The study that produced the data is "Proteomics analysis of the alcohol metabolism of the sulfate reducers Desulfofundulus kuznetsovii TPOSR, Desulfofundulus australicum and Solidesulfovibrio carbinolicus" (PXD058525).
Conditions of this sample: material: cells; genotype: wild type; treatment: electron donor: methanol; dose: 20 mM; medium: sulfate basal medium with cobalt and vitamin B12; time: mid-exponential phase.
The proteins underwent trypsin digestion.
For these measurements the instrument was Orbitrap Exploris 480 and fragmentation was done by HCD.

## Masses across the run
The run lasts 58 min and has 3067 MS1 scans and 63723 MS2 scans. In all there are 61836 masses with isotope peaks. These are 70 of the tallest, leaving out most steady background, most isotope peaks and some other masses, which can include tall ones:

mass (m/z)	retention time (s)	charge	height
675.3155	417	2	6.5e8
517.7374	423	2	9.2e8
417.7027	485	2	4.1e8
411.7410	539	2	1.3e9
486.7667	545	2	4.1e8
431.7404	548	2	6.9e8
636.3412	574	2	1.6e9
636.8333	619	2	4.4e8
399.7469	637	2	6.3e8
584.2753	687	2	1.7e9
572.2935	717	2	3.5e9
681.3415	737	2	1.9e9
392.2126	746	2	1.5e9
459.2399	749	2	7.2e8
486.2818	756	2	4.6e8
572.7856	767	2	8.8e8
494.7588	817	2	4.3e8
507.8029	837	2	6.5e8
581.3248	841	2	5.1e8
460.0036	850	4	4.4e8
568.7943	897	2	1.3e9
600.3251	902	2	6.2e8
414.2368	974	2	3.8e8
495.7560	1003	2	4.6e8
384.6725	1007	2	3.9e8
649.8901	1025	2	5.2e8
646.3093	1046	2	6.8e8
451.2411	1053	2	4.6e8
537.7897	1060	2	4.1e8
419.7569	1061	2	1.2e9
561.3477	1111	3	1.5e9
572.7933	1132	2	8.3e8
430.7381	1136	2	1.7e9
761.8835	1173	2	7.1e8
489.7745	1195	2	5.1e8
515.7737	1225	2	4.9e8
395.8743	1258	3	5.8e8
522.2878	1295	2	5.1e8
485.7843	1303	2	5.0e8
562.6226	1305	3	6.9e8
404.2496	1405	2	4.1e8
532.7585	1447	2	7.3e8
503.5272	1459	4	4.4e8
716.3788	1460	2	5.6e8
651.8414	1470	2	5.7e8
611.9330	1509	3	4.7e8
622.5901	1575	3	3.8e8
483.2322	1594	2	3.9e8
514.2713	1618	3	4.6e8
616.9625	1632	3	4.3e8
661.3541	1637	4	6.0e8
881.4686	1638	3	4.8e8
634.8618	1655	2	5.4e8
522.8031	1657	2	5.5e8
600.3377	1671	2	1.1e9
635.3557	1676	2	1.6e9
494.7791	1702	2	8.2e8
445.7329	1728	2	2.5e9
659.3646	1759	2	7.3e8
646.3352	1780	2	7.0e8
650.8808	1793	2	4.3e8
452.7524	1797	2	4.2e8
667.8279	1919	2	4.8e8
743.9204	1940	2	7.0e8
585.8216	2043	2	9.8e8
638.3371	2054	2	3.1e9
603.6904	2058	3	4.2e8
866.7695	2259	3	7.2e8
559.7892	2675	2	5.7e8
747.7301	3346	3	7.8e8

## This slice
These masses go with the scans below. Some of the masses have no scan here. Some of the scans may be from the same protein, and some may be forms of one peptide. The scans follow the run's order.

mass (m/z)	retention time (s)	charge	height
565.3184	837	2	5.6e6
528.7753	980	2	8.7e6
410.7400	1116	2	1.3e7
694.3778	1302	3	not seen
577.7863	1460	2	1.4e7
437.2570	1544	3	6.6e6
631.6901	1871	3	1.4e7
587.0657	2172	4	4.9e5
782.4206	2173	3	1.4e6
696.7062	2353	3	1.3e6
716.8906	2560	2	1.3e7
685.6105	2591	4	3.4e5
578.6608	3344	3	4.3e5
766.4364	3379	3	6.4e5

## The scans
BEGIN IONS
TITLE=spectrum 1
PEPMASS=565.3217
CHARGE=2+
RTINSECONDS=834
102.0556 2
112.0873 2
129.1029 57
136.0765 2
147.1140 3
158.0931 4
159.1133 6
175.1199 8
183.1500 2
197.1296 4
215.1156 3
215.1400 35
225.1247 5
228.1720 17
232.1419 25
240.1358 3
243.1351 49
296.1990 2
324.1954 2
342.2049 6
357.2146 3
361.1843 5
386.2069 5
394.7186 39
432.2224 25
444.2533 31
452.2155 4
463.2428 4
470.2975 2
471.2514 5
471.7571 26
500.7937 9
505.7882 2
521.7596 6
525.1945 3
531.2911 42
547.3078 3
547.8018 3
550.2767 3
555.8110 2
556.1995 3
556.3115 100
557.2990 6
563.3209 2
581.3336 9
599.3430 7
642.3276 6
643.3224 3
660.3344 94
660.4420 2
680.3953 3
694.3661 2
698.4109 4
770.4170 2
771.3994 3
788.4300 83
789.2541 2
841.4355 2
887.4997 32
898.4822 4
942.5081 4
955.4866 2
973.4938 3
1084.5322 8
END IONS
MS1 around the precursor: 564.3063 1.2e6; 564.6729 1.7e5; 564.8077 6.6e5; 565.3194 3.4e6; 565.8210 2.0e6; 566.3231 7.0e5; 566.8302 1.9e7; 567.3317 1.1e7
Explained peaks: 175.1199 (y1); 232.1419 (y2); 361.1843 (y3); 432.2224 (y4); 531.2911 (y5); 660.3344 (y6); 788.4300 (y7); 394.7186 (y7++); 887.4997 (y8); 444.2533 (y8++); 500.7937 (y9++); 243.1351 (b2); 342.2049 (b3); 470.2975 (b4); 599.3430 (b5); 698.4109 (b6); 158.0931 (y1-NH3); 215.1156 (y2-NH3); 642.3276 (y6-H2O); 770.4170 (y7-H2O); 771.3994 (y7-NH3); 386.2069 (y7-NH3++); 225.1247 (b2-H2O); 324.1954 (b3-H2O); 581.3336 (b5-H2O); 680.3953 (b6-H2O); 102.0556 (a1); 215.1400 (a2); 556.3115 (precursor-H2O++); 228.1720 (int. VK); 357.2146 (int. VKE); 112.0873 (imm(R-NH3))
Sequence: ELVKEVAEGR
Posterior probability: 0.90

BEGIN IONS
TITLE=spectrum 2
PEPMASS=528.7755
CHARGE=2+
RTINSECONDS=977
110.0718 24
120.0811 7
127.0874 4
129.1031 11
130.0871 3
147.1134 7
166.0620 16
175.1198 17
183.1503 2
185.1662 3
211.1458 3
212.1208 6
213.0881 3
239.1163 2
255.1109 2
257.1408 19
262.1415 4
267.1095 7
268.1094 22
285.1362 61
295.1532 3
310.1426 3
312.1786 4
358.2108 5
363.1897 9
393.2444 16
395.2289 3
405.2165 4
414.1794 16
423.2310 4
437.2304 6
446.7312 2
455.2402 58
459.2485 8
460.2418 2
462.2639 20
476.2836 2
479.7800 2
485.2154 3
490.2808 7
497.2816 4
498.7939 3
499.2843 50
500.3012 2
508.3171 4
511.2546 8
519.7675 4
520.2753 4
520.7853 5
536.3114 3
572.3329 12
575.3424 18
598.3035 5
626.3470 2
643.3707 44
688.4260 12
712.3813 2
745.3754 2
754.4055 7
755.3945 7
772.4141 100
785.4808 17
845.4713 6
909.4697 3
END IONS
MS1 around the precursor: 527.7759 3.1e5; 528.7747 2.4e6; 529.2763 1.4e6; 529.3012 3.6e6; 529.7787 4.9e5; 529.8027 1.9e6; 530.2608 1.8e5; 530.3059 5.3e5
Explained peaks: 175.1198 (y1); 312.1786 (y2); 459.2485 (y3); 572.3329 (y4); 643.3707 (y5); 772.4141 (y6); 909.4697 (y7); 455.2402 (y7++); 285.1362 (b2); 414.1794 (b3); 485.2154 (b4); 598.3035 (b5); 745.3754 (b6); 295.1532 (y2-NH3); 626.3470 (y5-NH3); 754.4055 (y6-H2O); 755.3945 (y6-NH3); 446.7312 (y7-NH3++); 257.1408 (a2); 519.7675 (precursor-H2O++); 239.1163 (int. HE-CO); 267.1095 (int. HE); 110.0718 (imm(H)); 120.0811 (imm(F))
Sequence: FHEALFHR
Posterior probability: 0.99

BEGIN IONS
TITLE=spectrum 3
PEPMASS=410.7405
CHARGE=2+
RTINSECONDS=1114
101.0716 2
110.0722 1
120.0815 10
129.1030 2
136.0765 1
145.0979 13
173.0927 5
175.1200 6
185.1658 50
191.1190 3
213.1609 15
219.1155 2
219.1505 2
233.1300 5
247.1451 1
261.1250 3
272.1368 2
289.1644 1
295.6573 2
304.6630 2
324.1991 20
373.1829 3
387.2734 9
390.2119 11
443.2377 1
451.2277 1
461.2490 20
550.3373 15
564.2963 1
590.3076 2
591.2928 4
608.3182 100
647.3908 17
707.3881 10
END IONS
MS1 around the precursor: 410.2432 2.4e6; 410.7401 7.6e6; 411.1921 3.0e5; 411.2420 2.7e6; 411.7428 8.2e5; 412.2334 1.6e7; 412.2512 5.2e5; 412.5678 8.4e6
Explained peaks: 175.1200 (y1); 289.1644 (y2); 390.2119 (y3); 461.2490 (y4); 608.3182 (y5); 304.6630 (y5++); 707.3881 (y6); 213.1609 (b2); 272.1368 (y2-NH3); 373.1829 (y3-NH3); 443.2377 (y4-H2O); 590.3076 (y5-H2O); 591.2928 (y5-NH3); 295.6573 (y5-H2O++); 185.1658 (a2); 145.0979 (int. AT-CO); 173.0927 (int. AT); 191.1190 (int. FA-CO); 219.1155 (int. FA); 219.1505 (int. VF-CO); 247.1451 (int. VF); 120.0815 (imm(F))
Sequence: LVFATNR
Posterior probability: 0.99

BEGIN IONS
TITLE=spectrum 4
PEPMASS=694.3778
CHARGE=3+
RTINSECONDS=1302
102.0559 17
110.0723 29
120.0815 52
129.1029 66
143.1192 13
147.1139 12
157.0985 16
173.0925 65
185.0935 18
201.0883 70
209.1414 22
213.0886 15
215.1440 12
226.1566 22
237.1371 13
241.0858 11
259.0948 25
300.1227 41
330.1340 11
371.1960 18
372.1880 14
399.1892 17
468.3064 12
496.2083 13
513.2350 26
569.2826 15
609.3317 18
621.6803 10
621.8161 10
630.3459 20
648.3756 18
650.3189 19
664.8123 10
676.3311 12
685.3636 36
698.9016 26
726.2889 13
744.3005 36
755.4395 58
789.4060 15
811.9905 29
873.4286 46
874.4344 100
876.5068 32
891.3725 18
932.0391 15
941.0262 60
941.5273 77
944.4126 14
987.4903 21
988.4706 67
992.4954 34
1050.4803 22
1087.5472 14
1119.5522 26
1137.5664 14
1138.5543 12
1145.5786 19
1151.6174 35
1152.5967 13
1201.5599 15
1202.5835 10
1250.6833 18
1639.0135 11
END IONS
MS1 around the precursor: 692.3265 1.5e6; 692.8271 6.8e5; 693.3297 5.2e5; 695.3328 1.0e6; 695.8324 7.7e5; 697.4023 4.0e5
Explained peaks: 147.1139 (y1); 648.3756 (y11++); 698.9016 (y12++); 755.4395 (y13++); 811.9905 (y14++); 876.5068 (y15++); 941.0262 (y16++); 201.0883 (b2); 330.1340 (b3); 129.1029 (y1-H2O); 173.0925 (a2); 102.0559 (imm(E)); 110.0723 (imm(H)); 941.5273 (y16++ 13C)
Sequence: AEEEILTLEAKEKEHIAK
Posterior probability: 0.90
Another precursor seems to contribute: SPDVNPNNERFP [z=2] - 185.0935 (b2); 300.1227 (b3); 399.1892 (b4); 513.2350 (b5); 873.4286 (y7)

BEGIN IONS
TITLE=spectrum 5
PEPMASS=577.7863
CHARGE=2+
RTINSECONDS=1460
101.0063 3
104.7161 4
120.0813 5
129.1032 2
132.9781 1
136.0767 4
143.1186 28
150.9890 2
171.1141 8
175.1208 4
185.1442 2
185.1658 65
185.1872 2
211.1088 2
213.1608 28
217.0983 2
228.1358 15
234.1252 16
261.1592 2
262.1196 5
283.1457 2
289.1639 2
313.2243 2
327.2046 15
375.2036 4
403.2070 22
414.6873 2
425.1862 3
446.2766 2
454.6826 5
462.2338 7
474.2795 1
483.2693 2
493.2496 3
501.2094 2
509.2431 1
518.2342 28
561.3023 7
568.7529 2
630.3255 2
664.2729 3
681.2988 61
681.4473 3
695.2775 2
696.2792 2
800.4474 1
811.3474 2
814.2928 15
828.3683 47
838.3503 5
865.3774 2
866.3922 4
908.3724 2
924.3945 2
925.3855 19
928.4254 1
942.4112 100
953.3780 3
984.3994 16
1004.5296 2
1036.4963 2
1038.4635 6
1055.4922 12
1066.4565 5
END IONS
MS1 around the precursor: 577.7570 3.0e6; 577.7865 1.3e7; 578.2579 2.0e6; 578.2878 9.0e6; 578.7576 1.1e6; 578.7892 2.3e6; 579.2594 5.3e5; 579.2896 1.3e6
Explained peaks: 175.1208 (y1); 289.1639 (y2); 403.2070 (y3); 518.2342 (y4); 681.2988 (y5); 828.3683 (y6); 414.6873 (y6++); 942.4112 (y7); 1055.4922 (y8); 213.1608 (b2); 327.2046 (b3); 501.2094 (y4-NH3); 664.2729 (y5-NH3); 811.3474 (y6-NH3); 924.3945 (y7-H2O); 925.3855 (y7-NH3); 1038.4635 (y8-NH3); 185.1658 (a2); 228.1358 (int. LN); 234.1252 (int. NF-CO); 262.1196 (int. NF); 375.2036 (int. LNF); 425.1862 (int. NFY); 120.0813 (imm(F)); 136.0767 (imm(Y))
Sequence: VLNFYDNNR
Posterior probability: 0.99

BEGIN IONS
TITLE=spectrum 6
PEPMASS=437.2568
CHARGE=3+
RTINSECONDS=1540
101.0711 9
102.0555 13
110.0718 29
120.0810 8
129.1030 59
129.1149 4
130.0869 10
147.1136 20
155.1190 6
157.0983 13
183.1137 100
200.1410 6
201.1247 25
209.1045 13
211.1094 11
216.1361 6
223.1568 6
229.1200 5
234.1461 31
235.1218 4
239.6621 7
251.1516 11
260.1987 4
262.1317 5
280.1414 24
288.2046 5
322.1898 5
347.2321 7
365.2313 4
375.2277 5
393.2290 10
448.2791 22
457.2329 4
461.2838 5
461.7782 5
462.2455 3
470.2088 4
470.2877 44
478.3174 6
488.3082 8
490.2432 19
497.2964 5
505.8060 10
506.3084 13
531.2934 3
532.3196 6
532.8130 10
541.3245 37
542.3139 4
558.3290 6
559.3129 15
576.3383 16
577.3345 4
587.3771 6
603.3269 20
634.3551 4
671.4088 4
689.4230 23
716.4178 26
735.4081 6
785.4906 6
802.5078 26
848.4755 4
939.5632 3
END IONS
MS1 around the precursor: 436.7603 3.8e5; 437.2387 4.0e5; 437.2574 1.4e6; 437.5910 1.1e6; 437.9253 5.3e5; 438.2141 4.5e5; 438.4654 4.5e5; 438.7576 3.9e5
Explained peaks: 147.1136 (y1); 234.1461 (y2); 347.2321 (y3); 448.2791 (y4); 576.3383 (y5); 689.4230 (y6); 802.5078 (y7); 939.5632 (y8); 470.2877 (y8++); 505.8060 (y9++); 541.3245 (y10++); 229.1200 (b2); 129.1030 (y1-H2O); 130.0869 (y1-NH3); 216.1361 (y2-H2O); 558.3290 (y5-H2O); 559.3129 (y5-NH3); 671.4088 (y6-H2O); 461.2838 (y8-H2O++); 461.7782 (y8-NH3++); 497.2964 (y9-NH3++); 532.3196 (y10-H2O++); 532.8130 (y10-NH3++); 211.1094 (b2-H2O); 490.2432 (b5-H2O); 603.3269 (b6-H2O); 716.4178 (b7-H2O); 102.0555 (a1); 201.1247 (a2); 209.1045 (int. AH); 223.1568 (int. HL-CO); 251.1516 (int. HL); 280.1414 (int. AAH); 322.1898 (int. AHL); 393.2290 (int. AAHL); 101.0711 (imm(Q)); 110.0718 (imm(H))
Sequence: EVAAHLIQTLSK
Posterior probability: 0.99

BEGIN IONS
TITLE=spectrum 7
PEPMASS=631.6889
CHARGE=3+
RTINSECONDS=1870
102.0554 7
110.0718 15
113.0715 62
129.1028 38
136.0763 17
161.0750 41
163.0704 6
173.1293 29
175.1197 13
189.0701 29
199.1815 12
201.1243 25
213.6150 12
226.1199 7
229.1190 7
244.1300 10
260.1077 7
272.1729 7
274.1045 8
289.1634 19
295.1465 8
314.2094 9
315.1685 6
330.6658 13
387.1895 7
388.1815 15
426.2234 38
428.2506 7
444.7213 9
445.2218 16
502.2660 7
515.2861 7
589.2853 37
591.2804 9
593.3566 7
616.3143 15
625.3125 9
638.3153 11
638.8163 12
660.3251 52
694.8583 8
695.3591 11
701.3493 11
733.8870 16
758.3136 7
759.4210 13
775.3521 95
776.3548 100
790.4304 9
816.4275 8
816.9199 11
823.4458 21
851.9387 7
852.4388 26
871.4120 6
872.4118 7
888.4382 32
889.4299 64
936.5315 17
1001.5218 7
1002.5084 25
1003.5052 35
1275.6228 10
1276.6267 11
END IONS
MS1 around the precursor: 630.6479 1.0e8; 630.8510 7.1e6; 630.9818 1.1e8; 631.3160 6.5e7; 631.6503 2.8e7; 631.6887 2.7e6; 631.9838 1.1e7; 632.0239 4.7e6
Explained peaks: 175.1197 (y1); 272.1729 (y2); 593.3566 (y5); 823.4458 (y7); 936.5315 (y8); 733.8870 (y13++); 790.4304 (y14++); 201.1243 (b2); 314.2094 (b3); 173.1293 (a2); 102.0554 (imm(E)); 110.0718 (imm(H))
Sequence: SIILSENSLITEHALPR
Posterior probability: 0.90

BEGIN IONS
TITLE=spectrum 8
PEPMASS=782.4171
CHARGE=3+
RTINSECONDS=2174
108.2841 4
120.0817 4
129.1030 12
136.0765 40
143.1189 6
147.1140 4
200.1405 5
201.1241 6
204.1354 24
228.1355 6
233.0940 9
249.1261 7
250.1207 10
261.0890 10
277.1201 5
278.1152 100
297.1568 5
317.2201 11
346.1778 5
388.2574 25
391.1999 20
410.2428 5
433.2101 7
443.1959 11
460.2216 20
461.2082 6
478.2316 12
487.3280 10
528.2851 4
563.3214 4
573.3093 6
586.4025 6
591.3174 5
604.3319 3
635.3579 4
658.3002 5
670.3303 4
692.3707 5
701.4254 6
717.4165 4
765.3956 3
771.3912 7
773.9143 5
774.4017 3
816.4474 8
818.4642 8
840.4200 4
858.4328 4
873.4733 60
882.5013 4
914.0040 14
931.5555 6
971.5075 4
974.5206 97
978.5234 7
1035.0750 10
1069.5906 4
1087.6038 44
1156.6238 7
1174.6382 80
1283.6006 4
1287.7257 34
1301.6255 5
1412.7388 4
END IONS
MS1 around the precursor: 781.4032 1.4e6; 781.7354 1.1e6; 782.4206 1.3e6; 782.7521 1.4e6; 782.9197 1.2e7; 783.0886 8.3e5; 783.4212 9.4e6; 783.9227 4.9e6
Explained peaks: 147.1140 (y1); 604.3319 (y5); 717.4165 (y6); 818.4642 (y7); 931.5555 (y8); 914.0040 (y16++); 978.5234 (y17++); 1035.0750 (y18++); 277.1201 (b2); 1301.6255 (b11); 971.5075 (b17++); 129.1030 (y1-H2O); 1156.6238 (y10-NH3); 1283.6006 (b11-H2O); 249.1261 (a2); 120.0817 (imm(F))
Sequence: EFLEPARAEEEILTLEAKEK
Posterior probability: 0.90
Another precursor seems to contribute: YNLSLTGDDVVALGK [z=2] - 204.1354 (y2); 278.1152 (b2); 317.2201 (y3); 388.2574 (y4); 391.1999 (b3); 478.2316 (b4); 487.3280 (y5); 591.3174 (b5); 692.3707 (b6); 701.4254 (y7); 816.4474 (y8); 873.4733 (y9); 974.5206 (y10); 1087.6038 (y11); 1174.6382 (y12); 1287.7257 (y13)

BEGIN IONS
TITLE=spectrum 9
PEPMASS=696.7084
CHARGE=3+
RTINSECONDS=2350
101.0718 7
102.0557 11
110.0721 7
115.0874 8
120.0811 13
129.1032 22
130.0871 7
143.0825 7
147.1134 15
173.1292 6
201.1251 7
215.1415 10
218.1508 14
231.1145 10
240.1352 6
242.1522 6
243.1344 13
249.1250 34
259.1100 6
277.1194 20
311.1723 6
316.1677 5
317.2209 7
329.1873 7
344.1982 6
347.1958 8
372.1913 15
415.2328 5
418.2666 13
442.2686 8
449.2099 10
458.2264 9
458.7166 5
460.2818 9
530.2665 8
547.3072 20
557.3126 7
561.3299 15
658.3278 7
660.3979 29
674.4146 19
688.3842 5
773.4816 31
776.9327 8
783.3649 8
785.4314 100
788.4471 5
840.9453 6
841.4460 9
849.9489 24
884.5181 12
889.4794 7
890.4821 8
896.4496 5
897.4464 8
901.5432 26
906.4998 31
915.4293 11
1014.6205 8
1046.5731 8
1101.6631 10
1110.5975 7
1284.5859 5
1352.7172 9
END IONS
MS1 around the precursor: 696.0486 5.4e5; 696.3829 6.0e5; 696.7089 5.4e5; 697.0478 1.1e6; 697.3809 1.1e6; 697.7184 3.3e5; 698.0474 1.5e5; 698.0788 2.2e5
Relative to scan 8, this peptide measures about 257.13 Da lighter. The peaks in common include that scan's b2 and y1. Moved by the same mass, divided by the ion's charge: that scan's y6 to 460.2818 (y4 here), y7 to 561.3299 (y5 here), y8 to 674.4146 (y6 here), y16++ to 785.4314 (y14++ here), y17++ to 849.9489 (y15++ here).
Explained peaks: 147.1134 (y1); 218.1508 (y2); 347.1958 (y3); 460.2818 (y4); 561.3299 (y5); 674.4146 (y6); 785.4314 (y14++); 849.9489 (y15++); 906.4998 (y16++); 277.1194 (b2); 129.1032 (y1-H2O); 130.0871 (y1-NH3); 201.1251 (y2-NH3); 329.1873 (y3-H2O); 442.2686 (y4-H2O); 776.9327 (y14-NH3++); 840.9453 (y15-H2O++); 841.4460 (y15-NH3++); 259.1100 (b2-H2O); 372.1913 (b3-H2O); 897.4464 (b8-NH3); 1284.5859 (b11-NH3); 102.0557 (a1); 249.1250 (a2); 215.1415 (int. LT); 243.1344 (int. LE); 120.0811 (imm(F))
Sequence: EFLEPARAEEEILTLEAK
Posterior probability: 0.99
Another precursor seems to contribute: AAPAFVDQSTSIQLLETGIK [z=3] - 143.0825 (b2); 240.1352 (b3); 311.1723 (b4); 317.2209 (y3); 418.2666 (y4); 557.3126 (b6); 660.3979 (y6); 773.4816 (y7); 901.5432 (y8); 1014.6205 (y9); 1101.6631 (y10)

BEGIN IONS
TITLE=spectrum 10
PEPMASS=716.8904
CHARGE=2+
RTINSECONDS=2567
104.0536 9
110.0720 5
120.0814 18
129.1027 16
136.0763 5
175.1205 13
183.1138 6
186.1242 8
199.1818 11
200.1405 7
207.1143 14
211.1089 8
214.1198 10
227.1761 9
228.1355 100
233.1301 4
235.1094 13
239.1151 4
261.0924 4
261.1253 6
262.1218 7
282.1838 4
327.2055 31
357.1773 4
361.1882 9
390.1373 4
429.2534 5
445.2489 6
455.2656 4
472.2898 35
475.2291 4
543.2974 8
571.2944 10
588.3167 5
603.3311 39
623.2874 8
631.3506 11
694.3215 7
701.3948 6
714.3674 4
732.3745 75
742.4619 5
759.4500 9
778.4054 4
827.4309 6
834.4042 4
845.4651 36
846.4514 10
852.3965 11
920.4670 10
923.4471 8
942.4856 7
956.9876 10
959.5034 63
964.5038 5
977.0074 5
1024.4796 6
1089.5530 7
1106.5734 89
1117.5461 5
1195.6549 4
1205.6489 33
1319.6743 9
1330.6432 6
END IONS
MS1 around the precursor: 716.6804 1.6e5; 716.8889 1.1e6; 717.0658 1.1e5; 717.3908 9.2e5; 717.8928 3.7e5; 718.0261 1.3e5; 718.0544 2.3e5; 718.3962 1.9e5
Explained peaks: 175.1205 (y1); 472.2898 (y4); 603.3311 (y5); 732.3745 (y6); 845.4651 (y7); 959.5034 (y8); 1106.5734 (y9); 1205.6489 (y10); 1319.6743 (y11); 228.1355 (b2); 327.2055 (b3); 588.3167 (b5); 701.3948 (b6); 455.2656 (y4-NH3); 714.3674 (y6-H2O); 1089.5530 (y9-NH3); 211.1089 (b2-NH3); 571.2944 (b5-NH3); 200.1405 (a2); 186.1242 (int. NV-CO); 214.1198 (int. NV); 261.0924 (int. EM); 262.1218 (int. FN); 357.1773 (int. NIE); 361.1882 (int. NVF); 475.2291 (int. NVFN); 104.0536 (imm(M)); 120.0814 (imm(F))
Sequence: INVFNIEMPSLR
Posterior probability: 0.99

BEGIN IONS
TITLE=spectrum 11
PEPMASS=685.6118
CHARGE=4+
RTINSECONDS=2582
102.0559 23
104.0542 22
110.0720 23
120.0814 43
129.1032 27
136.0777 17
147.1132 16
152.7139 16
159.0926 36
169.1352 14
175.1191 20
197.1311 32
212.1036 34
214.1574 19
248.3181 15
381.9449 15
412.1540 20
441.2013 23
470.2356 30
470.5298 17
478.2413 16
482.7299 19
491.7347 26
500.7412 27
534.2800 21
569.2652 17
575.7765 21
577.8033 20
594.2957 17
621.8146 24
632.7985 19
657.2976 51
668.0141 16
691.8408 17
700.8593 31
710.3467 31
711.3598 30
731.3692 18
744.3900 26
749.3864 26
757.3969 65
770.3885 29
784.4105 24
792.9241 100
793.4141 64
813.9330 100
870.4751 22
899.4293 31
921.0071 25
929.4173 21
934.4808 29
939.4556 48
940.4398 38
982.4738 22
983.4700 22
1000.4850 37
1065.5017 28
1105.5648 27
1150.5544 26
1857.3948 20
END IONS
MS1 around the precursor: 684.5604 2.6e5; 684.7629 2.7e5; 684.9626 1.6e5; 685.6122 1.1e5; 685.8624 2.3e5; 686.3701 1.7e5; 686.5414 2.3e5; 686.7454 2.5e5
Explained peaks: 147.1132 (y1); 478.2413 (y4); 749.3864 (y7); 1105.5648 (y11); 621.8146 (y12++); 700.8593 (y14++); 757.3969 (y15++); 813.9330 (y16++); 870.4751 (y17++); 921.0071 (y18++); 657.2976 (b5); 770.3885 (b6); 899.4293 (b7); 1000.4850 (b8); 500.7412 (b8++); 129.1032 (y1-H2O); 731.3692 (y7-H2O); 691.8408 (y14-H2O++); 441.2013 (b7-H2O++); 982.4738 (b8-H2O); 983.4700 (b8-NH3); 491.7347 (b8-H2O++); 102.0559 (imm(E)); 104.0542 (imm(M)); 110.0720 (imm(H))
Sequence: QRQEDLETILITGHGAIDTAVEAMK
Posterior probability: 0.99

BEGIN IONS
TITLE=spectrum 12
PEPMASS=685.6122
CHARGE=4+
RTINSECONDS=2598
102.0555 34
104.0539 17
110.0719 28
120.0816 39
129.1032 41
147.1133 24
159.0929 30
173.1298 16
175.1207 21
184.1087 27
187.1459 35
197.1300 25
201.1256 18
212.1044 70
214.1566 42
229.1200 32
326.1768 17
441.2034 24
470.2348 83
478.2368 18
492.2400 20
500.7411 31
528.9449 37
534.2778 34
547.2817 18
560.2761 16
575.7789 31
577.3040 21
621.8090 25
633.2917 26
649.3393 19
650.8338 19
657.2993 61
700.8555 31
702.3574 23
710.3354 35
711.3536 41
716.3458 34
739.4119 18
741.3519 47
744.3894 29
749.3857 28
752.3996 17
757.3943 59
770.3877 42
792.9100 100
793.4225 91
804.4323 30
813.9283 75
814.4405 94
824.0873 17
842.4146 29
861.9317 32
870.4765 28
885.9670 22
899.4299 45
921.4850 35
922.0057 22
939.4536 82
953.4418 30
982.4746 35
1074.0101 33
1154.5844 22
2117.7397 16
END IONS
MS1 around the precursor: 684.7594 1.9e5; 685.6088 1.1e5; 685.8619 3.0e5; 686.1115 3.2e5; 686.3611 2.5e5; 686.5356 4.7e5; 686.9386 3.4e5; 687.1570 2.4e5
Same precursor as scan 11 and at about the same time. Shared peaks include that scan's y1, y4, y7, y12++, y14++, y15++, y16++ and y17++.
Explained peaks: 147.1133 (y1); 478.2368 (y4); 577.3040 (y5); 749.3857 (y7); 621.8090 (y12++); 700.8555 (y14++); 757.3943 (y15++); 813.9283 (y16++); 870.4765 (y17++); 657.2993 (b5); 770.3877 (b6); 899.4299 (b7); 500.7411 (b8++); 129.1032 (y1-H2O); 560.2761 (y5-NH3); 441.2034 (b7-H2O++); 982.4746 (b8-H2O); 102.0555 (imm(E)); 104.0539 (imm(M)); 110.0719 (imm(H))
Sequence: QRQEDLETILITGHGAIDTAVEAMK
Posterior probability: 0.99

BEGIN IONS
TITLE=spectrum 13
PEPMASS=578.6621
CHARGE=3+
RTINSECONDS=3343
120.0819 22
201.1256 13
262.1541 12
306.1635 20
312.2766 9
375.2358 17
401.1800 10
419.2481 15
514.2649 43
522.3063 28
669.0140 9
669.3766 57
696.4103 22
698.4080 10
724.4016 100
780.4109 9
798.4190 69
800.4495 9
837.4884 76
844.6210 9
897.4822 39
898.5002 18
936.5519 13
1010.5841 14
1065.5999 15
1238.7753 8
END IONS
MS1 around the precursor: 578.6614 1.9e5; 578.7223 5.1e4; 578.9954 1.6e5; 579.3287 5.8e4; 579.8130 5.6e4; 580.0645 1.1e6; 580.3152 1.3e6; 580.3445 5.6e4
Explained peaks: 262.1541 (y2); 375.2358 (y3); 522.3063 (y4); 669.3766 (y5); 798.4190 (y6); 897.4822 (y7); 401.1800 (b3); 514.2649 (b4); 306.1635 (b5++); 724.4016 (b6); 837.4884 (b7); 419.2481 (b7++); 936.5519 (b8); 1065.5999 (b9); 780.4109 (y6-H2O); 696.4103 (a6); 201.1256 (int. LS); 120.0819 (imm(F))
Sequence: REDIPLLVEFFLSR
Posterior probability: 0.99

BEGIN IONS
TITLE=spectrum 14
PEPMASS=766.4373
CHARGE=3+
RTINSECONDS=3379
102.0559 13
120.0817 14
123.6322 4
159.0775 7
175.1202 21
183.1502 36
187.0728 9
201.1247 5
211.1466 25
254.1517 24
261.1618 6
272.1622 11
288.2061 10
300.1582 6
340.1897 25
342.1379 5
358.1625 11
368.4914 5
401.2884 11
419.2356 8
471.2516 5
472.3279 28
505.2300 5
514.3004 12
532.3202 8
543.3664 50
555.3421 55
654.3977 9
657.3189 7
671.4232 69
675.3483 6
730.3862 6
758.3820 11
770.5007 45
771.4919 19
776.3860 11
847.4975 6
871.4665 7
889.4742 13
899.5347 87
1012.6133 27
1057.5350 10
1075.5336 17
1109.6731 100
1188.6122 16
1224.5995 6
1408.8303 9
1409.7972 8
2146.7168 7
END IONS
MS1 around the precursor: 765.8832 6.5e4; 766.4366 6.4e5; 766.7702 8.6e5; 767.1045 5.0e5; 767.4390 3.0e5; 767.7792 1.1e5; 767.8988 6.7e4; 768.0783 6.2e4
Explained peaks: 175.1202 (y1); 288.2061 (y2); 401.2884 (y3); 472.3279 (y4); 543.3664 (y5); 671.4232 (y6); 770.5007 (y7); 899.5347 (y8); 1012.6133 (y9); 1109.6731 (y10); 555.3421 (y10++); 1408.8303 (y13); 159.0775 (b2); 272.1622 (b3); 419.2356 (b4); 532.3202 (b5); 776.3860 (b7); 889.4742 (b8); 1075.5336 (b10); 1188.6122 (b11); 654.3977 (y6-NH3); 254.1517 (b3-H2O); 514.3004 (b5-H2O); 758.3820 (b7-H2O); 871.4665 (b8-H2O); 1057.5350 (b10-H2O); 183.1502 (int. LP-CO); 187.0728 (int. GE); 211.1466 (int. LP); 261.1618 (int. LF); 300.1582 (int. EIG); 340.1897 (int. ELP); 358.1625 (int. LDE); 471.2516 (int. LDEI); 505.2300 (int. FLDE); 102.0559 (imm(E)); 120.0817 (imm(F))
Sequence: GTLFLDEIGELPIEVQAALLR
Posterior probability: 0.99

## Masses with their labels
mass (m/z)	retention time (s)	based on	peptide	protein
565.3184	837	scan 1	ELVKEVAEGR	Sigma-54-dependent Fis family transcriptional regulator (A0A4P6HFU7)
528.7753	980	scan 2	FHEALFHR	Sigma-54-dependent Fis family transcriptional regulator (A0A4P6HFU7)
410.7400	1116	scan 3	LVFATNR	Sigma-54-dependent Fis family transcriptional regulator (A0A4P6HFU7)
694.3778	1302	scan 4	AEEEILTLEAKEKEHIAK	Sigma-54-dependent Fis family transcriptional regulator (A0A4P6HFU7)
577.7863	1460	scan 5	VLNFYDNNR	Sigma-54-dependent Fis family transcriptional regulator (A0A4P6HFU7)
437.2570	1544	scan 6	EVAAHLIQTLSK	Sigma-54-dependent Fis family transcriptional regulator (A0A4P6HFU7)
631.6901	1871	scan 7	SIILSENSLITEHALPR	Sigma-54-dependent Fis family transcriptional regulator (A0A4P6HFU7)
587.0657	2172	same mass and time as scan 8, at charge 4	EFLEPARAEEEILTLEAKEK	Sigma-54-dependent Fis family transcriptional regulator (A0A4P6HFU7)
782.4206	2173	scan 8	EFLEPARAEEEILTLEAKEK	Sigma-54-dependent Fis family transcriptional regulator (A0A4P6HFU7)
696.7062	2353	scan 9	EFLEPARAEEEILTLEAK	Sigma-54-dependent Fis family transcriptional regulator (A0A4P6HFU7)
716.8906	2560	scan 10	INVFNIEMPSLR	Sigma-54-dependent Fis family transcriptional regulator (A0A4P6HFU7)
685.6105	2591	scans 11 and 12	QRQEDLETILITGHGAIDTAVEAMK	Sigma-54-dependent Fis family transcriptional regulator (A0A4P6HFU7)
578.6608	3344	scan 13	REDIPLLVEFFLSR	Sigma-54-dependent Fis family transcriptional regulator (A0A4P6HFU7)
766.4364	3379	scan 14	GTLFLDEIGELPIEVQAALLR	Sigma-54-dependent Fis family transcriptional regulator (A0A4P6HFU7)

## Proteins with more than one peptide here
- Scans 1, 2, 3, 4, 5, 6, 7, 8, 9, 10, 11, 12, 13 and 14: 13 peptides of Sigma-54-dependent Fis family transcriptional regulator (C3Y92_00605, A0A4P6HFU7, Solidesulfovibrio carbinolicus). These scans cover residues 72-96, 179-190, 238-258, 280-316, 319-332 and 369-419 of its 443 residues.